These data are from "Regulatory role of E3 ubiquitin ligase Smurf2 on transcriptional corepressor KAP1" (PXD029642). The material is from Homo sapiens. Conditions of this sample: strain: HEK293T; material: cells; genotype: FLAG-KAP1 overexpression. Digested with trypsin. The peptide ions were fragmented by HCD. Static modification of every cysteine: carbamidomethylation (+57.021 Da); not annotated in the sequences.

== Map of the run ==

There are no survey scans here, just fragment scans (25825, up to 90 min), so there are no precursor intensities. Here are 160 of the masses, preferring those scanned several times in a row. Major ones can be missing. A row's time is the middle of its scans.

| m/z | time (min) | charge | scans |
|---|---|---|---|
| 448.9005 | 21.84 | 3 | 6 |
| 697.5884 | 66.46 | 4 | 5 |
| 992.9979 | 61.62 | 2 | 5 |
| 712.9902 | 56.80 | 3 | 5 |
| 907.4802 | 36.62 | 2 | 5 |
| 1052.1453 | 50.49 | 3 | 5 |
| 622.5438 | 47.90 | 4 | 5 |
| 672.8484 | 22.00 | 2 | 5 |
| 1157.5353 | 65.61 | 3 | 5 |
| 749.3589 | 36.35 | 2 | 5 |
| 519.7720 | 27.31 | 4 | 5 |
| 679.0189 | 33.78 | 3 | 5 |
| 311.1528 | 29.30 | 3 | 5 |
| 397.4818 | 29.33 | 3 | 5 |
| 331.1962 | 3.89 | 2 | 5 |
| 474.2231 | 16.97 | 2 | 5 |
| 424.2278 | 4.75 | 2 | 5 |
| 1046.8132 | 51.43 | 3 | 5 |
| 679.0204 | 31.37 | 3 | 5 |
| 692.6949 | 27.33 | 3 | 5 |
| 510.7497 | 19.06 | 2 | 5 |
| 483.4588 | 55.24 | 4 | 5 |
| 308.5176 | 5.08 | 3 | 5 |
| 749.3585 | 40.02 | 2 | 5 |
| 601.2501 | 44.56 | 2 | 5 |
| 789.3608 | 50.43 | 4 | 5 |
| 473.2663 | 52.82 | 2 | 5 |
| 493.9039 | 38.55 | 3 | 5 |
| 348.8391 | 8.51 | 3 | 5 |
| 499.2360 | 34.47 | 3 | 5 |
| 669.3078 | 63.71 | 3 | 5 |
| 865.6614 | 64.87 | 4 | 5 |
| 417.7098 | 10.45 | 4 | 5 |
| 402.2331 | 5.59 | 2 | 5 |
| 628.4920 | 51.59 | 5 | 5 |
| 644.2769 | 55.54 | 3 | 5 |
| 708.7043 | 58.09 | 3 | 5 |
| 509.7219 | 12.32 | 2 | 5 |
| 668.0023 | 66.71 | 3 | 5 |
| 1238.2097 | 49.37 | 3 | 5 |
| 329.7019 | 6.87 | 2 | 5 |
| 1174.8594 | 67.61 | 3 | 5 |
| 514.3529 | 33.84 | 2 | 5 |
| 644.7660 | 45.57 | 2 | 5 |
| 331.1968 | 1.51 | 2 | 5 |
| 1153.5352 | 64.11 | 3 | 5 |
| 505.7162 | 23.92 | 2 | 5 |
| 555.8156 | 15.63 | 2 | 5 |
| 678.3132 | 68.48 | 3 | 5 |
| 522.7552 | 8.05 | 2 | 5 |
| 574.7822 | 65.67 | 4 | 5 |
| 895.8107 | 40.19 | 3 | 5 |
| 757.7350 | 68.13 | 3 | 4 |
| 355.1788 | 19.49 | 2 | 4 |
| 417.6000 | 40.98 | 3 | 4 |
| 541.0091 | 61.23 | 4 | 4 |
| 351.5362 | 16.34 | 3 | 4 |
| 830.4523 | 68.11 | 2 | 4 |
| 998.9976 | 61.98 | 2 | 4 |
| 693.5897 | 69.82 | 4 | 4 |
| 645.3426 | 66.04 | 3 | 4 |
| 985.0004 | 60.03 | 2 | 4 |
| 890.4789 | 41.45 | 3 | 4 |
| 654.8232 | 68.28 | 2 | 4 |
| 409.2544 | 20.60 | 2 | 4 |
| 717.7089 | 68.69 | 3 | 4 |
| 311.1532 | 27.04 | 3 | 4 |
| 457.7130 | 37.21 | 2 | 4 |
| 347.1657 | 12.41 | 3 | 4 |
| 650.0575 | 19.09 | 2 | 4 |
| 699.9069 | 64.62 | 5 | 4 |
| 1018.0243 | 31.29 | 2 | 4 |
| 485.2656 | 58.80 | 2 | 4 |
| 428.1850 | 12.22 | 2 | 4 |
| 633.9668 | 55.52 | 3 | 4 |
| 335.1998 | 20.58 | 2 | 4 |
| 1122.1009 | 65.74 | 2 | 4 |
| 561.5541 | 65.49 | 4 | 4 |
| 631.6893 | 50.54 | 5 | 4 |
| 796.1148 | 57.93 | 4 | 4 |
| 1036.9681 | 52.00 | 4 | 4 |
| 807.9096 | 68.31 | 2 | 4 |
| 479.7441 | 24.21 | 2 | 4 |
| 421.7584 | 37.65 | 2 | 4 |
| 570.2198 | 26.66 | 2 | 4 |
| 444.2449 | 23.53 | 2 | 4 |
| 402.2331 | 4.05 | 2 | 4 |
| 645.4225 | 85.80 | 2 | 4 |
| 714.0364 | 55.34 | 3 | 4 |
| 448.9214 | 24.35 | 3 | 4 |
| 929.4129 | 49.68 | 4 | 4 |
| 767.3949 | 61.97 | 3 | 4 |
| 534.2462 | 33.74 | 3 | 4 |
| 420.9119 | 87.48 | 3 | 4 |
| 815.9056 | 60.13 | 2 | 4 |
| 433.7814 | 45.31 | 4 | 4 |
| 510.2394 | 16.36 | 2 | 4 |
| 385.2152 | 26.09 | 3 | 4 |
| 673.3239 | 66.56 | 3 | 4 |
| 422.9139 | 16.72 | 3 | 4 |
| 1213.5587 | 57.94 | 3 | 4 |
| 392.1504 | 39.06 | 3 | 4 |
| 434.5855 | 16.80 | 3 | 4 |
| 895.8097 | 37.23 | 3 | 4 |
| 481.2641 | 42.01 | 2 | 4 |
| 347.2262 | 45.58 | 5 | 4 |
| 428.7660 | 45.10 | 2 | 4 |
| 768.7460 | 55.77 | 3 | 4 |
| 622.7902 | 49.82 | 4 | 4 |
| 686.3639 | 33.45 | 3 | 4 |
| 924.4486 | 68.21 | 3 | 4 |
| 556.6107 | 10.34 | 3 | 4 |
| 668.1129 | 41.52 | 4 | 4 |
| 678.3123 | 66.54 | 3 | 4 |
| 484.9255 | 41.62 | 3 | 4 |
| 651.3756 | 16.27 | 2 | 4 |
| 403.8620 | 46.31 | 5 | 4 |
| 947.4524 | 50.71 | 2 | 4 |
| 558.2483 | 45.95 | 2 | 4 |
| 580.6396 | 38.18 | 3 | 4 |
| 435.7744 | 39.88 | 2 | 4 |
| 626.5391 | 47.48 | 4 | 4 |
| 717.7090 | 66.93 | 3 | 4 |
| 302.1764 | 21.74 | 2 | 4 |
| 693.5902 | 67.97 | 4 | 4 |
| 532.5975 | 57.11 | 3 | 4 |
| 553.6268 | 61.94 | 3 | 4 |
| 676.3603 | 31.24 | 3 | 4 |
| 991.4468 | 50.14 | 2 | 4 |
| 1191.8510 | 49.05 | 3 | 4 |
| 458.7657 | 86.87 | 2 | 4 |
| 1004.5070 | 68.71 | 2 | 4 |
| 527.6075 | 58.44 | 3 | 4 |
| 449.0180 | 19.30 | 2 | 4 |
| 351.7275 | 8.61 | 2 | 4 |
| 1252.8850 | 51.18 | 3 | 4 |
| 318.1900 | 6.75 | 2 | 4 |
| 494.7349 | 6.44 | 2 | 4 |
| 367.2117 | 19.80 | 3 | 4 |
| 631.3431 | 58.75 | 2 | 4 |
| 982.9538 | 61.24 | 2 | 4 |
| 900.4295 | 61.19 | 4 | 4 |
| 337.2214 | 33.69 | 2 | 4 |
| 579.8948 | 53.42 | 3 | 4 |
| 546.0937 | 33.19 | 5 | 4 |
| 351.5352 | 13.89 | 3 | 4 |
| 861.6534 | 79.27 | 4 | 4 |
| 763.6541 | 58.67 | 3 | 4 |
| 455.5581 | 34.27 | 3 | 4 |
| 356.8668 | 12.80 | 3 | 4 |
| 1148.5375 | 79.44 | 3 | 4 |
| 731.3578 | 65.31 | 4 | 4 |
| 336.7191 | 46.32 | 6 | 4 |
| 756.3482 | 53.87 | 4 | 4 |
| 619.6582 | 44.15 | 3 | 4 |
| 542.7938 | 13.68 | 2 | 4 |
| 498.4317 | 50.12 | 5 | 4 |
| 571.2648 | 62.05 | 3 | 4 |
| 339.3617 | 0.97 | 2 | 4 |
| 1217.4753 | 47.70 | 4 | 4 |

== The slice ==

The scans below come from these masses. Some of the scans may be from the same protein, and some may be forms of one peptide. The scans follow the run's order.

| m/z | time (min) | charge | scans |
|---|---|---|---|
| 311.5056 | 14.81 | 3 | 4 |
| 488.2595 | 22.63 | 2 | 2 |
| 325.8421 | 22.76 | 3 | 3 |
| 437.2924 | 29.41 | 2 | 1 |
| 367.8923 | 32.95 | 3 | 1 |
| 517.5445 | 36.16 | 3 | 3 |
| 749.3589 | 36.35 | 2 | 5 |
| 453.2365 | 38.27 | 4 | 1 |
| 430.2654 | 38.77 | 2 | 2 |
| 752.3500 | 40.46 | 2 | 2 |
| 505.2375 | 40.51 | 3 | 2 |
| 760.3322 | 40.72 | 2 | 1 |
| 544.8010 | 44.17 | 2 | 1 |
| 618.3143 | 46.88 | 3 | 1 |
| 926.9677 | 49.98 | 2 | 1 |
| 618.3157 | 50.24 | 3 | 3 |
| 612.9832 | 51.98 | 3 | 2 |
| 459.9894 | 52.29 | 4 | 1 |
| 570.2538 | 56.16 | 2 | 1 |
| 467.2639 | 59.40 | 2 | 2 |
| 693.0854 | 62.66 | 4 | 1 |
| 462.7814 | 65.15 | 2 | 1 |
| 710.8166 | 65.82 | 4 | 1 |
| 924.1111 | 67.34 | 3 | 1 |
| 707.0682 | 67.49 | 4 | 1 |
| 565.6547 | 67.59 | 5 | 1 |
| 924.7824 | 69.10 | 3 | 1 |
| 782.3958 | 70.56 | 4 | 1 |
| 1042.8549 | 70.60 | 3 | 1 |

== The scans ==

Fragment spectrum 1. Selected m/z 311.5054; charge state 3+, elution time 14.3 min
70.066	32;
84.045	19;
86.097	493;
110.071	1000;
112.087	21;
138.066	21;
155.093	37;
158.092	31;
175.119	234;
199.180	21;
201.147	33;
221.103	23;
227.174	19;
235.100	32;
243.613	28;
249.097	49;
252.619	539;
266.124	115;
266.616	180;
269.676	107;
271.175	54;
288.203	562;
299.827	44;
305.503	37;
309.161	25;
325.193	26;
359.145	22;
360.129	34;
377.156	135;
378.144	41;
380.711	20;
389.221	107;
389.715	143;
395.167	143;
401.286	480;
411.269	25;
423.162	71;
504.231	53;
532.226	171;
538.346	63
Identified fragments:
  175.119 y1 +R
  288.203 y2 +L
  401.286 y3 +I
  201.147 y3 2+
  538.346 y4 +H
  269.676 y4 2+
  266.124 b2 +HQ
  395.167 b3 +E
  532.226 b4 +H
  266.616 b4 2+
  158.092 y1-NH3
  271.175 y2-NH3
  325.193 y5-H2O 2+
  389.221 y6-H2O 2+
  389.715 y6-NH3 2+
  249.097 b2-NH3
  377.156 b3-H2O
  378.144 b3-NH3
  504.231 a4
  305.503 parent-H2O 3+
  199.180 int(IL-CO)
  227.174 int(IL)
  84.045 E-H2O immonium
  86.097 L/I immonium
  110.071 H immonium
  112.087 R-NH3 immonium
Best hit: HQEHILR 99%

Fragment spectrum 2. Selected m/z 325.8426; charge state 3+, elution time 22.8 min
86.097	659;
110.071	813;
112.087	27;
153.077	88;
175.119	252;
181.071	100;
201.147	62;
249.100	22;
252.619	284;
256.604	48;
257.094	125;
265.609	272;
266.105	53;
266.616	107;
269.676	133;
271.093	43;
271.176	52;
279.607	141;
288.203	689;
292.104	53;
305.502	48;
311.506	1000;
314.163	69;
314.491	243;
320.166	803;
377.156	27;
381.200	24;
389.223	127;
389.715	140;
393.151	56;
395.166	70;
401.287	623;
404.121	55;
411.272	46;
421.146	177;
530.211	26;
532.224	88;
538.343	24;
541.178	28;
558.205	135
Against scan 1, the neutral mass is about 43.01 Da heavier. The peaks in common include scan 1's y1, y2, y3, y3 2+, y4 and y4 2+.
Identified fragments:
  175.119 y1 +R
  288.203 y2 +L
  401.287 y3 +I
  201.147 y3 2+
  538.343 y4 +H
  269.676 y4 2+
  181.071 b1 +[Carbamyl]-H
  271.176 y2-NH3
  389.223 y6-H2O 2+
  389.715 y6-NH3 2+
  292.104 b2-NH3
  421.146 b3-NH3
  558.205 b4-NH3
  279.607 b4-NH3 2+
  153.077 a1
  320.166 parent-NH3 3+
  377.156 int(QEH-H2O)
  395.166 int(QEH)
  86.097 L/I immonium
  110.071 H immonium
  112.087 R-NH3 immonium
Best hit: [Carbamyl]-HQEHILR 85%

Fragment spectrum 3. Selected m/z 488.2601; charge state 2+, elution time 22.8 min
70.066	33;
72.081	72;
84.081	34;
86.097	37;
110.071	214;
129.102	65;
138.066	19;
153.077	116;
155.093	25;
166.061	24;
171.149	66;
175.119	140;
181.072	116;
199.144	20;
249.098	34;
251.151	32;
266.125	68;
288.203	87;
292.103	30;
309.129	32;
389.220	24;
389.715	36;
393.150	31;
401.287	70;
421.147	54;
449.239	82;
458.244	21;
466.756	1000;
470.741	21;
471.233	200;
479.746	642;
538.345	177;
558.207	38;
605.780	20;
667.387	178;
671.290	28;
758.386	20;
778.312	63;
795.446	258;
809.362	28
The same neutral mass as scan 2, in a different charge state and at about the same time. Shared peaks include scan 2's b1, y1, y2, y3 and y4.
Identified fragments:
  175.119 y1 +R
  288.203 y2 +L
  401.287 y3 +I
  538.345 y4 +H
  667.387 y5 +E
  795.446 y6 +Q
  181.072 b1 +[Carbamyl]-H
  309.129 b2 +Q
  389.220 y6-H2O 2+
  389.715 y6-NH3 2+
  292.103 b2-NH3
  421.147 b3-NH3
  558.207 b4-NH3
  671.290 b5-NH3
  153.077 a1
  479.746 parent-NH3 2+
  251.151 int(HI)
  86.097 L/I immonium
  110.071 H immonium
Best hit: [Carbamyl]-HQEHILR 90%

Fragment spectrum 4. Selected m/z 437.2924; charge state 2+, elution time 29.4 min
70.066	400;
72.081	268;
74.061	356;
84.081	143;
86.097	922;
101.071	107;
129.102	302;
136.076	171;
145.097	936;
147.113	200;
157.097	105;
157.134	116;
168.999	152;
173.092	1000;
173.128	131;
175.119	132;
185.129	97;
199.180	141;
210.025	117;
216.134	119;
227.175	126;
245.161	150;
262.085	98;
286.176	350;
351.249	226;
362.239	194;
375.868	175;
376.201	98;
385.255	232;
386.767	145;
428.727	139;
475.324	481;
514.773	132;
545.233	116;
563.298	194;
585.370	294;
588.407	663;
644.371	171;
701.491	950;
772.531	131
Identified fragments:
  147.113 y1 +K
  362.239 y3 +SK
  475.324 y4 +L
  588.407 y5 +L
  701.491 y6 +L
  351.249 y6 2+
  772.531 y7 +A
  386.767 y7 2+
  173.092 b2 +TA
  286.176 b3 +L
  129.102 y1-H2O
  74.061 a1
  145.097 a2
  157.134 int(AL-CO)
  185.129 int(AL)
  199.180 int(LL-CO)
  216.134 int(SK)
  227.175 int(LL)
  84.081 K-NH3 immonium
  86.097 L/I immonium
Best hit: TALLLSKK 99%

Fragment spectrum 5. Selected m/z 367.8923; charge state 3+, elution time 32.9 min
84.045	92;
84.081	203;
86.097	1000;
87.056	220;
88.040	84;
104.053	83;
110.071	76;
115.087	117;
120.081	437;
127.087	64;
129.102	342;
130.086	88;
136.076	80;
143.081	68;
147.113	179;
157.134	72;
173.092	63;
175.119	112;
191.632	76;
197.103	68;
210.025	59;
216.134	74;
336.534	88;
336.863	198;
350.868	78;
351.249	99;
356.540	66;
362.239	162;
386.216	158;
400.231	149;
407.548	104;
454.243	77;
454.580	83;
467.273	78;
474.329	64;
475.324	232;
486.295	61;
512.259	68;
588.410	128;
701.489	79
Compared with scan 4, this peptide measures about 228.08 Da heavier. Recurring here: scan 4's y1, y3, y4, y5, y6 and y6 2+.
Identified fragments:
  147.113 y1 +K
  362.239 y3 +SK
  475.324 y4 +L
  588.410 y5 +L
  701.489 y6 +L
  351.249 y6 2+
  129.102 y1-H2O
  130.086 y1-NH3
  87.056 a1
  84.081 K-NH3 immonium
  86.097 L/I immonium
Best hit: NNTALLLSKK 99%

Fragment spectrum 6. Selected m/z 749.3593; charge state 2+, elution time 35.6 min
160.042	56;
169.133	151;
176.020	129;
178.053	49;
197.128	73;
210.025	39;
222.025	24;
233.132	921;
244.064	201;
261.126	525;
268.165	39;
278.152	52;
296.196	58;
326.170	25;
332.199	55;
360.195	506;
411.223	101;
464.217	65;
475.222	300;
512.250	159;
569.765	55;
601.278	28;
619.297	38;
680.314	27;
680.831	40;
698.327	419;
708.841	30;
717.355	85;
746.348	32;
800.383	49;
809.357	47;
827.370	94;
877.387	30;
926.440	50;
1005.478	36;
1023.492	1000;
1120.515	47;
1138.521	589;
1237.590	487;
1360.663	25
Identified fragments:
  278.152 y2 +MK
  464.217 y4 +GE
  601.278 y5 +H
  698.327 y6 +P
  827.370 y7 +E
  926.440 y8 +V
  1023.492 y9 +P
  512.250 y9 2+
  1138.521 y10 +D
  569.765 y10 2+
  1237.590 y11 +V
  619.297 y11 2+
  261.126 b2 +M[Oxidation]I
  360.195 b3 +V
  475.222 b4 +D
  800.383 b7 +PVE
  680.314 y6-H2O
  809.357 y7-H2O
  1005.478 y9-H2O
  1120.515 y10-H2O
  197.128 b2-CH4SO
  296.196 b3-CH4SO
  411.223 b4-CH4SO
  233.132 a2
  332.199 a3
  717.355 parent-CH4SO 2+
  326.170 int(PVE)
Best hit: M[Oxidation]IVDPVEPHGEMK 99%

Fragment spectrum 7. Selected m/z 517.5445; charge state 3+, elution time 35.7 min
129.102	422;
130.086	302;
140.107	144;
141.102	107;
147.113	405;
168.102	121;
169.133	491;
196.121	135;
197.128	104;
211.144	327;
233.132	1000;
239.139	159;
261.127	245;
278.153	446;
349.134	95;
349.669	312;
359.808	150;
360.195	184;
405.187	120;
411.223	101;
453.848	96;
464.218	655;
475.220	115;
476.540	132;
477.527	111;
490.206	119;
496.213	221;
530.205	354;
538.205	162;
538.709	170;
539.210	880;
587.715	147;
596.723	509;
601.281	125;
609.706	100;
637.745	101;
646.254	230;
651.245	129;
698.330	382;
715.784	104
Relative to scan 6, the neutral mass is about 52.91 Da heavier. The peaks in common include that scan's b2, b3, b4, y2, y4, y5 and y6. Shifted by that mass, divided by the ion's charge: scan 6's y9 2+ to 538.709.
Identified fragments:
  147.113 y1 +K
  278.153 y2 +M
  464.218 y4 +GE
  601.281 y5 +H
  698.330 y6 +P
  349.669 y6 2+
  538.709 y9 2+ +PVE[Cation:Fe]
  261.127 b2 +M[Oxidation]I
  360.195 b3 +V
  475.220 b4 +D
  129.102 y1-H2O
  130.086 y1-NH3
  197.128 b2-CH4SO
  411.223 b4-CH4SO
  233.132 a2
  496.213 parent-CH4SO 3+
Best hit: M[Oxidation]IVDPVEPHGEMK + an iron(III) ion in place of three protons (+52.911 Da) (site open) 90%

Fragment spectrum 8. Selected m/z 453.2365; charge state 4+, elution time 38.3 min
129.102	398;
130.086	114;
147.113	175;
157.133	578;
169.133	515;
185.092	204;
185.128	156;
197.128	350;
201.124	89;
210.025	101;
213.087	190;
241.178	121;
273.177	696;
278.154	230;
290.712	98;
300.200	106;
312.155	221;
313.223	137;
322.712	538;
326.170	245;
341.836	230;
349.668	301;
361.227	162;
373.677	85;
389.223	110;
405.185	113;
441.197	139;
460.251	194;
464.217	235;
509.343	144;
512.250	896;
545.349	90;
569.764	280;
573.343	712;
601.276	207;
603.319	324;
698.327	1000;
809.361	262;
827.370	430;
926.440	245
Against scan 6, the neutral mass is about 312.21 Da heavier. The peaks in common include scan 6's y2, y4, y5, y6, y7, y8, y9 2+ and y10 2+. Moved by the same mass: scan 6's b2 to 573.343 (b5 here).
Identified fragments:
  147.113 y1 +K
  278.154 y2 +M
  464.217 y4 +GE
  601.276 y5 +H
  698.327 y6 +P
  349.668 y6 2+
  827.370 y7 +E
  926.440 y8 +V
  512.250 y9 2+ +P
  341.836 y9 3+
  569.764 y10 2+ +D
  185.128 b2 +AL
  313.223 b3 +K
  573.343 b5 +M[Oxidation]I
  129.102 y1-H2O
  130.086 y1-NH3
  809.361 y7-H2O
  405.185 y7-H2O 2+
  509.343 b5-CH4SO
  157.133 a2
  545.349 a5
  169.133 int(PV-CO)
  185.092 int(DP-CO)
  197.128 int(PV)
  213.087 int(DP)
  312.155 int(VDP)
  326.170 int(PVE)
  389.223 int(LKM[Oxidation])
  441.197 int(DPVE)
Best hit: ALKM[Oxidation]IVDPVEPHGEMK 99%

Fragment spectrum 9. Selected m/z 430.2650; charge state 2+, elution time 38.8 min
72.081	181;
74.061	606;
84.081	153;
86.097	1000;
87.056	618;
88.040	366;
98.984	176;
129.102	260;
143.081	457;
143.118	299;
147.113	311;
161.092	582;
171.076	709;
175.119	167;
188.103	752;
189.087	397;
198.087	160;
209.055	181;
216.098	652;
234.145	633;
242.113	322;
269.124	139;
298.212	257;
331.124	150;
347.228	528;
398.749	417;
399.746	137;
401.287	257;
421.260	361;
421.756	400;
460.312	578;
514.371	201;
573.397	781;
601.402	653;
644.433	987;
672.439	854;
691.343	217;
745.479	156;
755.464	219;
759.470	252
Identified fragments:
  147.113 y1 +K
  234.145 y2 +S
  347.228 y3 +L
  460.312 y4 +L
  573.397 y5 +L
  644.433 y6 +A
  745.479 y7 +T
  216.098 b2 +NT
  129.102 y1-H2O
  198.087 b2-H2O
  269.124 b3-H2O
  87.056 a1
  188.103 a2
  421.260 parent-H2O 2+
  421.756 parent-NH3 2+
  298.212 int(ALL)
  74.061 T immonium
  84.081 K-NH3 immonium
  86.097 L/I immonium
Best hit: NTALLLSK 99%

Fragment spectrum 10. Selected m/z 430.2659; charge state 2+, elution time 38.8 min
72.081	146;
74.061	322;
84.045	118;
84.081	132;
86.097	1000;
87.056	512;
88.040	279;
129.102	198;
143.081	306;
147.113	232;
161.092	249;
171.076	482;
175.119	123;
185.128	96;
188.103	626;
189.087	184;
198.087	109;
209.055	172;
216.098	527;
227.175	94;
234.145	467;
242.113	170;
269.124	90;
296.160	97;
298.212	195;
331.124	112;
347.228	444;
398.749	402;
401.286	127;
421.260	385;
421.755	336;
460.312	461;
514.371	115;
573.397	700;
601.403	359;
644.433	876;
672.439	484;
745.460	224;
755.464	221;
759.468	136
The same precursor as scan 9 and at about the same time. The peaks in common include scan 9's b2, y1, y2, y3, y4, y5 and y6.
Identified fragments:
  147.113 y1 +K
  234.145 y2 +S
  347.228 y3 +L
  460.312 y4 +L
  573.397 y5 +L
  644.433 y6 +A
  216.098 b2 +NT
  129.102 y1-H2O
  198.087 b2-H2O
  269.124 b3-H2O
  87.056 a1
  188.103 a2
  421.260 parent-H2O 2+
  421.755 parent-NH3 2+
  185.128 int(AL)
  227.175 int(LL)
  298.212 int(ALL)
  74.061 T immonium
  84.081 K-NH3 immonium
  86.097 L/I immonium
Best hit: NTALLLSK 99%

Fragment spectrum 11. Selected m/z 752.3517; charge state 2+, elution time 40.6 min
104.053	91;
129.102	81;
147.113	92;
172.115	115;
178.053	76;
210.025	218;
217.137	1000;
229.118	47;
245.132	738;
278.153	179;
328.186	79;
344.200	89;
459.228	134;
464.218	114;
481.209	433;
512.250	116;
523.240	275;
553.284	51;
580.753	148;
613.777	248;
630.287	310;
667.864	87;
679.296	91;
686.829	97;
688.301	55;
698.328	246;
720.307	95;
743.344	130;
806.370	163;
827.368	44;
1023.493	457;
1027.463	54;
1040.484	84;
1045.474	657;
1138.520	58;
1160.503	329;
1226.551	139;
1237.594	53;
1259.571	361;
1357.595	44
Compared with scan 6, this peptide measures about 5.98 Da heavier. The peaks in common include scan 6's y2, y4, y6, y7, y9 and y9 2+. Shifted by that mass: scan 6's b4 to 481.209, b7 to 806.370.
Identified fragments:
  147.113 y1 +K
  278.153 y2 +M
  464.218 y4 +GE
  698.328 y6 +PH
  827.368 y7 +E
  1023.493 y9 +PV
  512.250 y9 2+
  1160.503 y10 +D[Cation:Na]
  580.753 y10 2+
  1259.571 y11 +V
  630.287 y11 2+
  686.829 y12 2+ +I
  245.132 b2 +MI
  344.200 b3 +V
  481.209 b4 +D[Cation:Na]
  806.370 b7 +PVE
  1040.484 b9 +PH
  1226.551 b11 +GE
  613.777 b11 2+
  1357.595 b12 +M
  679.296 b12 2+
  129.102 y1-H2O
  217.137 a2
  743.344 parent-H2O 2+
  229.118 int(VE)
  104.053 M immonium
Best hit: MIVDPVEPHGEMK with a sodium ion in place of a proton (+21.982 Da) (unlocalised) 90%

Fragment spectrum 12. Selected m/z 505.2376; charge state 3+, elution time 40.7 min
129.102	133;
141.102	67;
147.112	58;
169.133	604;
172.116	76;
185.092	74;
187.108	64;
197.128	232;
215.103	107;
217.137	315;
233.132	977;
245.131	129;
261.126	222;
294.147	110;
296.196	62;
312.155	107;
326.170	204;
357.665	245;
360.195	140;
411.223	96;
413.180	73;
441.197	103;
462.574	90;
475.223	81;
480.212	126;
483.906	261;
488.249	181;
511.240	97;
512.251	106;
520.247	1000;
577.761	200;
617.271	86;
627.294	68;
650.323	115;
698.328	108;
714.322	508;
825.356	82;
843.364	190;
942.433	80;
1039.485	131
Relative to scan 6, this peptide measures about 15.99 Da heavier. Shared peaks include that scan's b2, b3 and b4. Shifted by that mass: scan 6's y2 to 294.147, y4 to 480.212, y5 to 617.271, y6 to 714.322, y7 to 843.364.
Identified fragments:
  147.112 y1 +K
  294.147 y2 +M[Oxidation]
  480.212 y4 +GE
  617.271 y5 +H
  714.322 y6 +P
  357.665 y6 2+
  843.364 y7 +E
  942.433 y8 +V
  1039.485 y9 +P
  520.247 y9 2+
  577.761 y10 2+ +D
  627.294 y11 2+ +V
  261.126 b2 +M[Oxidation]I
  360.195 b3 +V
  475.223 b4 +D
  129.102 y1-H2O
  650.323 y6-CH4SO
  825.356 y7-H2O
  413.180 y7-H2O 2+
  488.249 y9-CH4SO 2+
  511.240 y9-H2O 2+
  197.128 b2-CH4SO
  296.196 b3-CH4SO
  411.223 b4-CH4SO
  233.132 a2
  483.906 parent-CH4SO 3+
  187.108 int(VD-CO)
  215.103 int(VD)
  312.155 int(VDP)
  326.170 int(PVE)
  441.197 int(DPVE)
Best hit: M[Oxidation]IVDPVEPHGEM[Oxidation]K 99%

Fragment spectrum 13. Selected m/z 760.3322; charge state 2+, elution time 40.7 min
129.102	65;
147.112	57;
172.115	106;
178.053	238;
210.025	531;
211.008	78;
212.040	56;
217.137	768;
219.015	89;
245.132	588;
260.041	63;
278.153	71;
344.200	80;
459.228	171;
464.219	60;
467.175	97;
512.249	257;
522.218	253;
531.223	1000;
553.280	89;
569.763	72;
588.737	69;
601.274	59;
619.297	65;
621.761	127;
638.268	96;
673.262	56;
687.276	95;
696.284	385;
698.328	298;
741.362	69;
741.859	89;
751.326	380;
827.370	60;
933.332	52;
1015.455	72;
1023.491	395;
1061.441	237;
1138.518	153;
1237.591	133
Compared with scan 11, the neutral mass is about 15.96 Da heavier. The peaks in common include that scan's b3, y1, y2, y4, y6, y7, y9 and y9 2+. Moved by the same mass, divided by the ion's charge: scan 11's b11 2+ to 621.761, b12 2+ to 687.276, y10 2+ to 588.737, y11 2+ to 638.268.
Identified fragments:
  147.112 y1 +K
  278.153 y2 +M
  464.219 y4 +GE
  601.274 y5 +H
  698.328 y6 +P
  827.370 y7 +E
  1023.491 y9 +PV
  512.249 y9 2+
  588.737 y10 2+ +D[Cation:Ca]
  638.268 y11 2+ +V
  245.132 b2 +MI
  344.200 b3 +V
  621.761 b11 2+
  687.276 b12 2+ +M
  129.102 y1-H2O
  217.137 a2
  751.326 parent-H2O 2+
Best hit: MIVDPVEPHGEMK with a calcium ion in place of two protons (+37.947 Da) (unlocalised) 90%

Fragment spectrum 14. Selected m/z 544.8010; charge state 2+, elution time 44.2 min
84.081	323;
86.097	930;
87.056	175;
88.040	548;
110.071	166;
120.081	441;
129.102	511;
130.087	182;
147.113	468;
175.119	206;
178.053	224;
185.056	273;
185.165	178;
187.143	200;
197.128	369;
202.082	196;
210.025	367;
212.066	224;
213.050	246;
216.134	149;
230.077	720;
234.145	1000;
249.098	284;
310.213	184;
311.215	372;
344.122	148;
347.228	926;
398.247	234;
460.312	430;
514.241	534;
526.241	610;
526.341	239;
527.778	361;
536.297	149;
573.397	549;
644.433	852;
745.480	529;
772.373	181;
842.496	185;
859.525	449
Relative to scan 10, this peptide measures about 229.07 Da heavier. Shared peaks include that scan's y1, y2, y3, y4, y5 and y6.
Identified fragments:
  147.113 y1 +K
  234.145 y2 +S
  347.228 y3 +L
  460.312 y4 +L
  573.397 y5 +L
  644.433 y6 +A
  745.480 y7 +T
  859.525 y8 +N
  230.077 b2 +DN
  344.122 b3 +N
  129.102 y1-H2O
  130.087 y1-NH3
  216.134 y2-H2O
  842.496 y8-NH3
  212.066 b2-H2O
  213.050 b2-NH3
  88.040 a1
  202.082 a2
  84.081 K-NH3 immonium
  86.097 L/I immonium
  87.056 N immonium
Best hit: DNNTALLLSK 99%

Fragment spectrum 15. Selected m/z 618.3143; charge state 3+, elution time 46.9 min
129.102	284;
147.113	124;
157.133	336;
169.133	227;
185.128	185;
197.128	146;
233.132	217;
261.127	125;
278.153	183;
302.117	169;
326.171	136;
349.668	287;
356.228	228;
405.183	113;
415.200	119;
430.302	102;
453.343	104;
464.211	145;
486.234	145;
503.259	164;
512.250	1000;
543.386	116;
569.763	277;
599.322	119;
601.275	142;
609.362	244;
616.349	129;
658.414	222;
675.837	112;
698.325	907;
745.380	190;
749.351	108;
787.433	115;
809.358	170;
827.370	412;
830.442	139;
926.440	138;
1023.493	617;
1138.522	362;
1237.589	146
Identified fragments:
  147.113 y1 +K
  278.153 y2 +M
  464.211 y4 +GE
  601.275 y5 +H
  698.325 y6 +P
  349.668 y6 2+
  827.370 y7 +E
  926.440 y8 +V
  1023.493 y9 +P
  512.250 y9 2+
  1138.522 y10 +D
  569.763 y10 2+
  1237.589 y11 +V
  675.837 y12 2+ +I
  749.351 y13 2+ +M[Oxidation]
  185.128 b2 +AL
  356.228 b3 +K[Carbamyl]
  503.259 b4 +M[Oxidation]
  616.349 b5 +I
  830.442 b7 +VD
  129.102 y1-H2O
  261.127 y2-NH3
  809.358 y7-H2O
  405.183 y7-H2O 2+
  486.234 b4-NH3
  599.322 b5-NH3
  157.133 a2
  169.133 int(PV-CO)
  197.128 int(PV)
  326.171 int(PVE)
Best hit: ALK[Carbamyl]M[Oxidation]IVDPVEPHGEMK 50% / [Carbamyl]-ALKM[Oxidation]IVDPVEPHGEMK 40%
The site of the modification is ambiguous.

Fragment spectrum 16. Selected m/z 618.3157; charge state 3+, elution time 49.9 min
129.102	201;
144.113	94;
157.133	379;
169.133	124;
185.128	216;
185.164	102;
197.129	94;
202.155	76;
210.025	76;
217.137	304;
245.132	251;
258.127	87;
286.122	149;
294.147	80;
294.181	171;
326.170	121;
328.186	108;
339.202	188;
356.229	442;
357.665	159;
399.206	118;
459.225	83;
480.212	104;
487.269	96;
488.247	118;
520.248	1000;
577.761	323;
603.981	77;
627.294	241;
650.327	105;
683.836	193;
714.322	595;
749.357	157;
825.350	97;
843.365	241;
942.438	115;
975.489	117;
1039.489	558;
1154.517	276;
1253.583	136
Against scan 12, the neutral mass is about 339.23 Da heavier. Recurring here: scan 12's y6, y6 2+, y7, y8, y9, y9 2+, y10 2+ and y11 2+.
Identified fragments:
  294.147 y2 +M[Oxidation]K
  480.212 y4 +GE
  714.322 y6 +PH
  357.665 y6 2+
  843.365 y7 +E
  942.438 y8 +V
  1039.489 y9 +P
  520.248 y9 2+
  1154.517 y10 +D
  577.761 y10 2+
  1253.583 y11 +V
  627.294 y11 2+
  683.836 y12 2+ +I
  749.357 y13 2+ +M
  185.128 b2 +AL
  356.229 b3 +K[Carbamyl]
  487.269 b4 +M
  129.102 y1-H2O
  650.327 y6-CH4SO
  825.350 y7-H2O
  975.489 y9-CH4SO
  488.247 y9-CH4SO 2+
  339.202 b3-NH3
  157.133 a2
  169.133 int(PV-CO)
  197.129 int(PV)
  217.137 int(MI-CO)
  245.132 int(MI)
  326.170 int(PVE)
  328.186 int(IVD)
  459.225 int(MIVD)
Best hit: ALK[Carbamyl]MIVDPVEPHGEM[Oxidation]K 90%

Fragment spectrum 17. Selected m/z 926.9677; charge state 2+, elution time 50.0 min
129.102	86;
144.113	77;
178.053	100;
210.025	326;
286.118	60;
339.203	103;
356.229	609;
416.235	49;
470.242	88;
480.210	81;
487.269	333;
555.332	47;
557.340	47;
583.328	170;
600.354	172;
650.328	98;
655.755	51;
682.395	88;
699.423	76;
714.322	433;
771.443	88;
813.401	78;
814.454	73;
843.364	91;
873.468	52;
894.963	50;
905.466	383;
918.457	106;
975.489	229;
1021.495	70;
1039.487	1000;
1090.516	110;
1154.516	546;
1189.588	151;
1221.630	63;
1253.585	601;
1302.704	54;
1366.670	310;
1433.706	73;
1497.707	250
Identified fragments:
  480.210 y4
  714.322 y6 +PH
  843.364 y7 +E
  1039.487 y9 +PV
  1154.516 y10 +D
  1253.585 y11 +V
  1366.670 y12 +I
  1497.707 y13 +M
  813.401 y14 2+ +K
  356.229 b3 +[Carbamyl]-ALK
  487.269 b4 +M
  600.354 b5 +I
  699.423 b6 +V
  814.454 b7 +D
  129.102 y1-H2O
  650.328 y6-CH4SO
  975.489 y9-CH4SO
  1090.516 y10-CH4SO
  1189.588 y11-CH4SO
  1433.706 y13-CH4SO
  339.203 b3-NH3
  470.242 b4-NH3
  583.328 b5-NH3
  682.395 b6-NH3
  894.963 parent-CH4SO 2+
  918.457 parent-NH3 2+
Best hit: [Carbamyl]-ALKMIVDPVEPHGEM[Oxidation]K 45% / ALK[Carbamyl]MIVDPVEPHGEM[Oxidation]K 40%
The site of the modification is ambiguous.

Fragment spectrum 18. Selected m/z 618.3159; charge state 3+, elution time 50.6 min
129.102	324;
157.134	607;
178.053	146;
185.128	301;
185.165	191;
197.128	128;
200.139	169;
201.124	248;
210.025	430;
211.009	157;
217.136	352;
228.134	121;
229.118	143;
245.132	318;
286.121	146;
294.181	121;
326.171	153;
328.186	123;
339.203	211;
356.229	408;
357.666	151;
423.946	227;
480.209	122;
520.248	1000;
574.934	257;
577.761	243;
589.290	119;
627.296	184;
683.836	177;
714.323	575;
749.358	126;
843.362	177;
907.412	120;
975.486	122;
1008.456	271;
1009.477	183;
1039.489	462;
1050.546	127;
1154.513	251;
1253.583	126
Same precursor as scan 16. The peaks in common include that scan's y9, y9 2+, y10, y10 2+, y11, y11 2+, y12 2+ and y13 2+.
Identified fragments:
  480.209 y4
  714.323 y6 +PH
  357.666 y6 2+
  843.362 y7 +E
  1039.489 y9 +PV
  520.248 y9 2+
  1154.513 y10 +D
  577.761 y10 2+
  1253.583 y11 +V
  627.296 y11 2+
  683.836 y12 2+ +I
  749.358 y13 2+ +M
  185.128 b2 +AL
  356.229 b3 +K[Carbamyl]
  129.102 y1-H2O
  975.486 y9-CH4SO
  339.203 b3-NH3
  157.134 a2
  197.128 int(PV)
  201.124 int(VE-CO)
  217.136 int(MI-CO)
  229.118 int(VE)
  245.132 int(MI)
  326.171 int(PVE)
  328.186 int(IVD)
Best hit: ALK[Carbamyl]MIVDPVEPHGEM[Oxidation]K 85%

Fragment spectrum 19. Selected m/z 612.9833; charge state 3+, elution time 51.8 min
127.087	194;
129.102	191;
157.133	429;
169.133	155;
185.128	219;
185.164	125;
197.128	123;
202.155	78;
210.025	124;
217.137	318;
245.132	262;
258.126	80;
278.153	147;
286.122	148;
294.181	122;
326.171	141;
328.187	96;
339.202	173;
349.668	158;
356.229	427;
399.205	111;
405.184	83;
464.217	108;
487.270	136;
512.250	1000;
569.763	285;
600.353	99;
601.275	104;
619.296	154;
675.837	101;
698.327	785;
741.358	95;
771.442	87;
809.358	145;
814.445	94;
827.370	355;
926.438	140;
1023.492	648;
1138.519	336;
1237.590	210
Relative to scan 16, this peptide measures about 16.00 Da lighter. Shared peaks include that scan's b2, b3 and b4. Shifted by that mass, divided by the ion's charge: scan 16's y2 to 278.153, y4 to 464.217, y6 to 698.327, y6 2+ to 349.668, y7 to 827.370.
Identified fragments:
  278.153 y2 +MK
  464.217 y4 +GE
  601.275 y5 +H
  698.327 y6 +P
  349.668 y6 2+
  827.370 y7 +E
  926.438 y8 +V
  1023.492 y9 +P
  512.250 y9 2+
  1138.519 y10 +D
  569.763 y10 2+
  1237.590 y11 +V
  619.296 y11 2+
  675.837 y12 2+ +I
  741.358 y13 2+ +M
  185.128 b2 +AL
  356.229 b3 +K[Carbamyl]
  487.270 b4 +M
  600.353 b5 +I
  814.445 b7 +VD
  129.102 y1-H2O
  809.358 y7-H2O
  405.184 y7-H2O 2+
  339.202 b3-NH3
  157.133 a2
  169.133 int(PV-CO)
  197.128 int(PV)
  217.137 int(MI-CO)
  245.132 int(MI)
  326.171 int(PVE)
  328.187 int(IVD)
Best hit: ALK[Carbamyl]MIVDPVEPHGEMK 85%

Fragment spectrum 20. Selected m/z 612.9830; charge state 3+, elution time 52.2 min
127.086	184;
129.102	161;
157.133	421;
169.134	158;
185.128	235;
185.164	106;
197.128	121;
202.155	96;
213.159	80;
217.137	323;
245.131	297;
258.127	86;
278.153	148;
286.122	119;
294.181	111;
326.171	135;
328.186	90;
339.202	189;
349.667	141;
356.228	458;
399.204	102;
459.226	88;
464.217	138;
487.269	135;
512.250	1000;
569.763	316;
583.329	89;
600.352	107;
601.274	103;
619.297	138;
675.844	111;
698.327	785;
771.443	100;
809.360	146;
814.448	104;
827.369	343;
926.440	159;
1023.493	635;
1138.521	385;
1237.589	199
The same precursor as scan 19 and at about the same time. The peaks in common include scan 19's y8, y9, y9 2+, y10, y10 2+, y11, y11 2+ and y12 2+.
Identified fragments:
  278.153 y2 +MK
  464.217 y4 +GE
  601.274 y5 +H
  698.327 y6 +P
  349.667 y6 2+
  827.369 y7 +E
  926.440 y8 +V
  1023.493 y9 +P
  512.250 y9 2+
  1138.521 y10 +D
  569.763 y10 2+
  1237.589 y11 +V
  619.297 y11 2+
  675.844 y12 2+ +I
  185.128 b2 +AL
  356.228 b3 +K[Carbamyl]
  487.269 b4 +M
  600.352 b5 +I
  814.448 b7 +VD
  129.102 y1-H2O
  809.360 y7-H2O
  339.202 b3-NH3
  583.329 b5-NH3
  157.133 a2
  169.134 int(PV-CO)
  185.164 int(IV-CO)
  197.128 int(PV)
  213.159 int(IV)
  217.137 int(MI-CO)
  245.131 int(MI)
  326.171 int(PVE)
  328.186 int(IVD)
  459.226 int(MIVD)
Best hit: ALK[Carbamyl]MIVDPVEPHGEMK 85%

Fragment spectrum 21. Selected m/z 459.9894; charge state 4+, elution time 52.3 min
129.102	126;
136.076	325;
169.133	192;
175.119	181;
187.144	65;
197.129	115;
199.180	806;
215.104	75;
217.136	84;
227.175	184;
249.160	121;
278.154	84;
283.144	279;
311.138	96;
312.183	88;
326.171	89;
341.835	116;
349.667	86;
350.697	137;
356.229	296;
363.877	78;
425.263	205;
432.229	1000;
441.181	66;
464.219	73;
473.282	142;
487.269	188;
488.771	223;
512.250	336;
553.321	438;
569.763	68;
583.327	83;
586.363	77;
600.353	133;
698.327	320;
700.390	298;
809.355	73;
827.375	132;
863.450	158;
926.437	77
Same neutral mass as scan 19, in a different charge state and at about the same time. A modification may sit on another residue here, which would move the fragments between the two sites. Shared peaks include that scan's y2, y4, y6, y6 2+, y7, y8, y9 2+ and y10 2+.
Identified fragments:
  278.154 y2 +MK
  464.219 y4 +GE
  698.327 y6 +PH
  349.667 y6 2+
  827.375 y7 +E
  926.437 y8 +V
  512.250 y9 2+ +P
  341.835 y9 3+
  569.763 y10 2+ +D
  356.229 b3 +[Carbamyl]-ALK
  487.269 b4 +M
  600.353 b5 +I
  129.102 y1-H2O
  809.355 y7-H2O
  583.327 b5-NH3
  326.171 int(PVE)
Best hit: [Carbamyl]-ALKMIVDPVEPHGEMK 55% / ALK[Carbamyl]MIVDPVEPHGEMK 35%
The site of the modification is ambiguous.

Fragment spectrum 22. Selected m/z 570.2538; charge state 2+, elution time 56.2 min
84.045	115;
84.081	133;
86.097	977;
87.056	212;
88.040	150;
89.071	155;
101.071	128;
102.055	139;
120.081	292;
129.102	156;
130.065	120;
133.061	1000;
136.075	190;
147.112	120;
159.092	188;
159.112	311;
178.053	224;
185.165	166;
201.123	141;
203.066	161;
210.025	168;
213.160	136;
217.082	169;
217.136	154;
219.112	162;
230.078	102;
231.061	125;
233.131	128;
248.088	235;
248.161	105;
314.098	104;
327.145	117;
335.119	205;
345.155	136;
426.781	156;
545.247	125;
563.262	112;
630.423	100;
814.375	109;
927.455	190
Identified fragments:
  133.061 y1 +N
  248.088 y2 +D
  335.119 y3 +S
  219.112 b2 +FA
  563.262 b5 +SWA
  230.078 y2-H2O
  231.061 y2-NH3
  545.247 b5-H2O
  203.066 int(SD)
  217.082 int(ES)
  327.145 int(ASW-H2O)
  345.155 int(ASW)
  84.045 E-H2O immonium
  86.097 L/I immonium
  87.056 N immonium
  88.040 D immonium
  102.055 E immonium
  120.081 F immonium
  159.092 W immonium
Best hit: FASWALESDN 99%

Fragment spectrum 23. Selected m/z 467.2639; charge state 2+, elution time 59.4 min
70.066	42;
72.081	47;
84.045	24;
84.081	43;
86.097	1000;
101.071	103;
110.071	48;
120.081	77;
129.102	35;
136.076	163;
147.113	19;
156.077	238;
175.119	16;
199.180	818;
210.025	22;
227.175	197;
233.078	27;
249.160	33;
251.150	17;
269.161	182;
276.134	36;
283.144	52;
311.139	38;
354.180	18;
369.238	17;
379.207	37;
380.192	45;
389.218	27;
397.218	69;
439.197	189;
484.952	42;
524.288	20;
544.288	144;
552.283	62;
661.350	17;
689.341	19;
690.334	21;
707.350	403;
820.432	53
Identified fragments:
  156.077 y1 +H
  269.161 y2 +L
  397.218 y3 +Q
  544.288 y4 +F
  707.350 y5 +Y
  354.180 y5 2+
  820.432 y6 +I
  227.175 b2 +LI
  251.150 y2-H2O
  379.207 y3-H2O
  380.192 y3-NH3
  199.180 a2
  276.134 int(FQ)
  283.144 int(YF-CO)
  311.139 int(YF)
  389.218 int(FQL)
  439.197 int(YFQ)
  552.283 int(IYFQ)
  84.045 Q-NH3 immonium
  86.097 L/I immonium
  101.071 Q immonium
  110.071 H immonium
  120.081 F immonium
  136.076 Y immonium
Best hit: LIYFQLH 99%

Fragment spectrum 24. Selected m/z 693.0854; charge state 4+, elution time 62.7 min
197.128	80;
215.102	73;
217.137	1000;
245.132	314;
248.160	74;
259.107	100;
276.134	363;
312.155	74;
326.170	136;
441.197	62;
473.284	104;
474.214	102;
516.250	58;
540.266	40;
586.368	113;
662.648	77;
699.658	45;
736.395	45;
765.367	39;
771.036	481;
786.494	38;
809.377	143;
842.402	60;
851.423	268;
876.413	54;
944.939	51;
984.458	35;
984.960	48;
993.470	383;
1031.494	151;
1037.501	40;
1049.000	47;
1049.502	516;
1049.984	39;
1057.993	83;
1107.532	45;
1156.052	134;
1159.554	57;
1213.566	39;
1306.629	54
Identified fragments:
  248.160 y2 +TK
  1049.502 y8
  876.413 y14 2+
  944.939 y15 2+ +H
  993.470 y16 2+ +P
  662.648 y16 3+
  1057.993 y17 2+ +E
  1107.532 y18 2+ +V
  1156.052 y19 2+ +P
  771.036 y19 3+
  1213.566 y20 2+ +D
  809.377 y20 3+
  842.402 y21 3+ +V
  245.132 b2 +MI
  1031.494 y8-H2O
  516.250 y8-H2O 2+
  1159.554 y9-H2O
  1306.629 y10-H2O
  984.458 y16-H2O 2+
  984.960 y16-NH3 2+
  217.137 a2
  197.128 int(PV)
  215.102 int(VD)
  276.134 int(FQ)
  312.155 int(VDP)
  326.170 int(PVE)
  441.197 int(DPVE)
Best hit: MIVDPVEPHGE[Dehydrated]MKFQW[Oxidation]DLNAWTK 20% / MIVDPVEPHGE[Dehydrated]MKFQWDLNAW[Oxidation]TK 20%
The site of the modification is ambiguous.

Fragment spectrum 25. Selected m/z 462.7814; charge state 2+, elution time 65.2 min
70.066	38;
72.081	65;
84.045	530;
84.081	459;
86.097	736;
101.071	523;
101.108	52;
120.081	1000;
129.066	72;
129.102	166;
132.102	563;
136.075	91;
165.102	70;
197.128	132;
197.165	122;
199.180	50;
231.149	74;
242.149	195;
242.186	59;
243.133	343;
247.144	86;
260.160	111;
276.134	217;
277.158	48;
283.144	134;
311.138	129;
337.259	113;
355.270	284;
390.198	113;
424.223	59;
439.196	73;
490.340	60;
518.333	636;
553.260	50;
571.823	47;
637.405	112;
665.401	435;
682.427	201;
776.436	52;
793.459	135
Identified fragments:
  132.102 y1 +L
  260.160 y2 +Q
  242.186 b2 +KL
  355.270 b3 +I
  518.333 b4 +Y
  665.401 b5 +F
  793.459 b6 +Q
  242.149 y2-H2O
  243.133 y2-NH3
  390.198 y3-NH3
  553.260 y4-NH3
  337.259 b3-H2O
  776.436 b6-NH3
  101.108 a1
  490.340 a4
  637.405 a5
  276.134 int(FQ)
  283.144 int(YF-CO)
  311.138 int(YF)
  424.223 int(IYF)
  439.196 int(YFQ)
  84.045 Q-NH3 immonium
  84.081 K-NH3 immonium
  86.097 L/I immonium
  101.071 Q immonium
  120.081 F immonium
  136.075 Y immonium
Best hit: KLIYFQL 98%

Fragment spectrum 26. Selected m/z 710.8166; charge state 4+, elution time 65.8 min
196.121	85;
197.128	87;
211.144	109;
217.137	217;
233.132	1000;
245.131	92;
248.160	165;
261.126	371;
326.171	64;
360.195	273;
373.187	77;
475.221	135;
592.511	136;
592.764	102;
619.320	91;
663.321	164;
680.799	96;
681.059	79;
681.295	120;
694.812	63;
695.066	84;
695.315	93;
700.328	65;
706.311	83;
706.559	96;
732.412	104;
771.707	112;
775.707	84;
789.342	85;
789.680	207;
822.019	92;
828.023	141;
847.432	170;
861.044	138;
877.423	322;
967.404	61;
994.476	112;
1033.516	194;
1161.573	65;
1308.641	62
Against scan 7, the neutral mass is about 1289.63 Da heavier. The peaks in common include that scan's b2, b3 and b4. Shifted by that mass, divided by the ion's charge: scan 7's y6 2+ to 994.476 (y16 2+ here).
Identified fragments:
  248.160 y2 +TK
  619.320 y5 +NAW
  732.412 y6 +L
  847.432 y7 +D
  1033.516 y8 +W
  1161.573 y9 +Q
  1308.641 y10 +F
  877.423 y14 2+
  994.476 y16 2+ +PH
  663.321 y16 3+
  789.342 y19 3+ +PVE[Cation:Fe]
  261.126 b2 +M[Oxidation]I
  360.195 b3 +V
  475.221 b4 +D
  197.128 b2-CH4SO
  233.132 a2
  694.812 parent-CH4SO 4+
  706.311 parent-H2O 4+
  706.559 parent-NH3 4+
  695.066 parent-CH4SO 4+ M+1
  695.315 parent-CH4SO 4+ M+2
  789.680 y19 3+ M+1
Best hit: M[Oxidation]IVDPVEPHGEMKFQWDLNAWTK plus an iron(III) ion in place of three protons (+52.911 Da), site not determined 90%

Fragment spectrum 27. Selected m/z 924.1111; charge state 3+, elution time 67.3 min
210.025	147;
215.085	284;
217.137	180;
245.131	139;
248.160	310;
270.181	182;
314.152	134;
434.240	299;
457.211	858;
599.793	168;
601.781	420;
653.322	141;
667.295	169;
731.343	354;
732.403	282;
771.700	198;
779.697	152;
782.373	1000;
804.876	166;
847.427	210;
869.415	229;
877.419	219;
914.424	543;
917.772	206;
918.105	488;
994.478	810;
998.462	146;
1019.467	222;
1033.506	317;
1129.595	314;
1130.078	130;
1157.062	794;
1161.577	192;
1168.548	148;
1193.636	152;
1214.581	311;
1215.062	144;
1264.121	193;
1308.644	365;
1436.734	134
Identified fragments: nothing assigned
Best hit: unknown

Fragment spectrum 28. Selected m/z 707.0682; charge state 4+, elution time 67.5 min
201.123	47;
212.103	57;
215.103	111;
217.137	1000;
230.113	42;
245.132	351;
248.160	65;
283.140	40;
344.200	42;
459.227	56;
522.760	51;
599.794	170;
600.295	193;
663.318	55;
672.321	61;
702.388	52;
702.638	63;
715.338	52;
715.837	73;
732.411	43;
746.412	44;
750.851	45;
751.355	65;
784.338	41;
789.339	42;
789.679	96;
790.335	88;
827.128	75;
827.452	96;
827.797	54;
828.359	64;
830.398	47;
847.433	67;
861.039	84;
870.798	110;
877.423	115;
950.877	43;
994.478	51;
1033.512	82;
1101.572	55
Identified fragments:
  248.160 y2 +TK
  732.411 y6
  847.433 y7 +D
  1033.512 y8 +W
  245.132 b2 +MI
  344.200 b3 +V
  459.227 b4 +D
  830.398 y7-NH3
  217.137 a2
  215.103 int(VD)
Best hit: MIVDPVEPHGEM[Oxidation]KFQWDLNAWTK plus a calcium ion in place of two protons (+37.947 Da), site not determined 30%

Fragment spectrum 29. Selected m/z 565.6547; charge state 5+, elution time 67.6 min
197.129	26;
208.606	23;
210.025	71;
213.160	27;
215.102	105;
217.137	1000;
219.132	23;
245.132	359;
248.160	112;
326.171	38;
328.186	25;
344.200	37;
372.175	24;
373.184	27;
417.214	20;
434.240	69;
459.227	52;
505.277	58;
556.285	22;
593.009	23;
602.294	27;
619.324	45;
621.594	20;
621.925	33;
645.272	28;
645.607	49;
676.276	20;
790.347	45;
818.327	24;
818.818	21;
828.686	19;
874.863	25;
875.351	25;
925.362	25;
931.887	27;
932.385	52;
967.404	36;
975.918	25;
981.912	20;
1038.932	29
Identified fragments:
  248.160 y2 +TK
  434.240 y3 +W
  505.277 y4 +A
  619.324 y5 +N
  245.132 b2 +MI
  344.200 b3 +V
  459.227 b4 +D
  556.285 b5 +P
  417.214 y3-NH3
  602.294 y5-NH3
  217.137 a2
  197.129 int(PV)
  213.160 int(IV)
  215.102 int(VD)
  328.186 int(IVD)
Best hit: MIVDPVEPHGEMKFQWDLNAWTK with an iron(III) ion in place of three protons (+52.911 Da); the site is not settled 40%

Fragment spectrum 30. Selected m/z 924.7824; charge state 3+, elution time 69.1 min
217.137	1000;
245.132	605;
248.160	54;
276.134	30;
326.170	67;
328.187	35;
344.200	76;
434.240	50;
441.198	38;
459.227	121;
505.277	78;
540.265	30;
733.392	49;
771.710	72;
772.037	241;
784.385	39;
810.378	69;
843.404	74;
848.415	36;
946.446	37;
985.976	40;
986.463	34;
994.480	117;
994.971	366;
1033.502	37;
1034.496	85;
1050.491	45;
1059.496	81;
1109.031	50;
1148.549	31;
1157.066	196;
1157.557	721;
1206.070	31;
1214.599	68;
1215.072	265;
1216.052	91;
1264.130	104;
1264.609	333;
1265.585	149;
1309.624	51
Against scan 13, the neutral mass is about 1252.68 Da heavier. The peaks in common include that scan's b2 and b3. Moved by the same mass, divided by the ion's charge: scan 13's y10 2+ to 1215.072 (y20 2+ here), y11 2+ to 1264.609 (y21 2+ here).
Identified fragments:
  248.160 y2 +TK
  434.240 y3 +W
  505.277 y4 +A
  733.392 y6 +LN[Deamidated]
  848.415 y7 +D
  1034.496 y8 +W
  1309.624 y10 +FQ
  946.446 y15 2+
  994.971 y16 2+ +P
  1059.496 y17 2+ +E
  1109.031 y18 2+ +V
  1157.557 y19 2+ +P
  1215.072 y20 2+ +D
  810.378 y20 3+
  1264.609 y21 2+ +V
  843.404 y21 3+
  245.132 b2 +MI
  344.200 b3 +V
  459.227 b4 +D
  784.385 b7 +PVE
  985.976 y16-H2O 2+
  986.463 y16-NH3 2+
  1050.491 y17-H2O 2+
  1148.549 y19-H2O 2+
  1206.070 y20-H2O 2+
  217.137 a2
  276.134 int(FQ)
  326.170 int(PVE)
  328.187 int(IVD)
  441.198 int(DPVE)
Best hit: MIVDPVEPHGEMKFQWDLN[Deamidated]AWTK 98%

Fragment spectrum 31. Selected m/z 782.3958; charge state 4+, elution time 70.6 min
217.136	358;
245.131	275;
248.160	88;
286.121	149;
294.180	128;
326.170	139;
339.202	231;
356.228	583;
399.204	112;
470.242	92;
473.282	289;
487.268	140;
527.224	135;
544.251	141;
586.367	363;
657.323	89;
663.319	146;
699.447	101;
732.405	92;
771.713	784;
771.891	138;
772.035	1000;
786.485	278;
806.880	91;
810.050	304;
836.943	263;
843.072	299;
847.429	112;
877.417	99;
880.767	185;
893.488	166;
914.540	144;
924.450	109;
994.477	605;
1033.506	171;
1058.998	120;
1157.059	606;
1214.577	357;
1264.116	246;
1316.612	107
Identified fragments:
  248.160 y2 +TK
  732.405 y6
  847.429 y7 +D
  1033.506 y8 +W
  877.417 y14 2+
  994.477 y16 2+ +PH
  663.319 y16 3+
  1058.998 y17 2+ +E
  1157.059 y19 2+ +PV
  771.713 y19 3+
  1214.577 y20 2+ +D
  810.050 y20 3+
  1264.116 y21 2+ +V
  843.072 y21 3+
  880.767 y22 3+ +I
  924.450 y23 3+ +M
  356.228 b3 +ALK[Carbamyl]
  487.268 b4 +M
  339.202 b3-NH3
  470.242 b4-NH3
  893.488 b8-H2O
  771.891 b14-NH3 2+
  217.136 int(MI-CO)
  245.131 int(MI)
  326.170 int(PVE)
Best hit: ALK[Carbamyl]MIVDPVEPHGEMKFQWDLNAWTK 35%

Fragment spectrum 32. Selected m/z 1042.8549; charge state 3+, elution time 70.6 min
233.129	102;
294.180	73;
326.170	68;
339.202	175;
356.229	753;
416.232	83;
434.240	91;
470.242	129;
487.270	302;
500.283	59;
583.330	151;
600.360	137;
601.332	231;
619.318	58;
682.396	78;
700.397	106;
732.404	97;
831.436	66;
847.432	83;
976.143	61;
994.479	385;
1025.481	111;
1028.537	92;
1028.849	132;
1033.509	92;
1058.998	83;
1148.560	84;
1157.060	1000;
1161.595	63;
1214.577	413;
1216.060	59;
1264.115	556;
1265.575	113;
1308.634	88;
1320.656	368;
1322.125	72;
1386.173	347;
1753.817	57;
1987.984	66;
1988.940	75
Compared with scan 19, this peptide measures about 1289.61 Da heavier. The peaks in common include scan 19's b3, b4 and b5. Moved by the same mass, divided by the ion's charge: scan 19's y4 to 1753.817 (y14 here), y6 2+ to 994.479 (y16 2+ here), y9 2+ to 1157.060 (y19 2+ here), y10 2+ to 1214.577 (y20 2+ here), y11 2+ to 1264.115 (y21 2+ here).
Identified fragments:
  434.240 y3 +WTK
  619.318 y5 +NA
  732.404 y6 +L
  847.432 y7 +D
  1033.509 y8 +W
  1308.634 y10 +FQ
  1753.817 y14
  994.479 y16 2+ +PH
  1058.998 y17 2+ +E
  1157.060 y19 2+ +PV
  1214.577 y20 2+ +D
  1264.115 y21 2+ +V
  1320.656 y22 2+ +I
  1386.173 y23 2+ +M
  356.229 b3 +ALK[Carbamyl]
  487.270 b4 +M
  600.360 b5 +I
  416.232 y3-H2O
  1148.560 y19-NH3 2+
  339.202 b3-NH3
  470.242 b4-NH3
  583.330 b5-NH3
  682.396 b6-NH3
  326.170 int(PVE)
Best hit: ALK[Carbamyl]MIVDPVEPHGEMKFQWDLNAWTK 85%

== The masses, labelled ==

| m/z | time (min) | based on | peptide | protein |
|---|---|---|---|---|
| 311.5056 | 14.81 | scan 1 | HQEHILR | TRIM28 |
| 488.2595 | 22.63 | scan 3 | [Carbamyl]-HQEHILR | TRIM28 |
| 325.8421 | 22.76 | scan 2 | [Carbamyl]-HQEHILR | TRIM28 |
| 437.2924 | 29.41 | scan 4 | TALLLSKK | TRIM28 |
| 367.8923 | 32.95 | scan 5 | NNTALLLSKK | TRIM28 |
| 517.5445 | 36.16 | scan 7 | M[Oxidation]IVDPVEPHGEMK, carrying an iron(III) ion in place of three protons (+52.911 Da) at an undetermined site | TRIM28 |
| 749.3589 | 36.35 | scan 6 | M[Oxidation]IVDPVEPHGEMK | TRIM28 |
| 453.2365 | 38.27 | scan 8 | ALKM[Oxidation]IVDPVEPHGEMK | TRIM28 |
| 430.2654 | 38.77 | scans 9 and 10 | NTALLLSK | TRIM28 |
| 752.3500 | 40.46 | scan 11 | MIVDPVEPHGEMK and a sodium ion in place of a proton (+21.982 Da), position not fixed by the fragments | TRIM28 |
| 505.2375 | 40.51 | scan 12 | M[Oxidation]IVDPVEPHGEM[Oxidation]K | TRIM28 |
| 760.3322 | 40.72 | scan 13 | MIVDPVEPHGEMK, carrying a calcium ion in place of two protons (+37.947 Da) at an undetermined site | TRIM28 |
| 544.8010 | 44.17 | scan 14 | DNNTALLLSK | TRIM28 |
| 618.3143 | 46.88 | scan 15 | ALK[Carbamyl]M[Oxidation]IVDPVEPHGEMK (site uncertain) | TRIM28 |
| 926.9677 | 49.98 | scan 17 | [Carbamyl]-ALKMIVDPVEPHGEM[Oxidation]K (site uncertain) | TRIM28 |
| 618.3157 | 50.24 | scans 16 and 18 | ALK[Carbamyl]MIVDPVEPHGEM[Oxidation]K | TRIM28 |
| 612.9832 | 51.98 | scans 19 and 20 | ALK[Carbamyl]MIVDPVEPHGEMK | TRIM28 |
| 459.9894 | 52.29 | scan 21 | [Carbamyl]-ALKMIVDPVEPHGEMK (site uncertain) | TRIM28 |
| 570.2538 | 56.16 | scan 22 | FASWALESDN | TRIM28 |
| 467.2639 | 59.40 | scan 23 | LIYFQLH | TRIM28 |
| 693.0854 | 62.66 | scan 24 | MIVDPVEPHGE[Dehydrated]MKFQW[Oxidation]DLNAWTK (only a guess) | TRIM28, if the peptide is right |
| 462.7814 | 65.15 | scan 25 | KLIYFQL | TRIM28 |
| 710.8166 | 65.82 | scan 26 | M[Oxidation]IVDPVEPHGEMKFQWDLNAWTK + an iron(III) ion in place of three protons (+52.911 Da) (site open) | TRIM28 |
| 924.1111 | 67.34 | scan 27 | unassigned | - |
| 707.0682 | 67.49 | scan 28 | MIVDPVEPHGEM[Oxidation]KFQWDLNAWTK with a calcium ion in place of two protons (+37.947 Da); the site is not settled (only a guess) | TRIM28, if the peptide is right |
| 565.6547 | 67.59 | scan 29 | MIVDPVEPHGEMKFQWDLNAWTK plus an iron(III) ion in place of three protons (+52.911 Da), site not determined (only a guess) | TRIM28, if the peptide is right |
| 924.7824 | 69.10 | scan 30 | MIVDPVEPHGEMKFQWDLN[Deamidated]AWTK | TRIM28 |
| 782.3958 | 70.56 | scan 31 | ALK[Carbamyl]MIVDPVEPHGEMKFQWDLNAWTK (only a guess) | TRIM28, if the peptide is right |
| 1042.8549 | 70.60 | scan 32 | ALK[Carbamyl]MIVDPVEPHGEMKFQWDLNAWTK | TRIM28 |

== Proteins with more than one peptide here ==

- Scans 1, 2, 3, 4, 5, 6, 7, 8, 9, 10, 11, 12, 13, 14, 15, 16, 17, 18, 19, 20, 21, 22, 23, 25, 26, 30 and 32: 12 peptides of Transcription intermediary factor 1-beta (TRIM28, Q13263). These scans cover residues 341-373 and 375-400 of its 835 residues. Scans 24, 28, 29 and 31 may belong here too.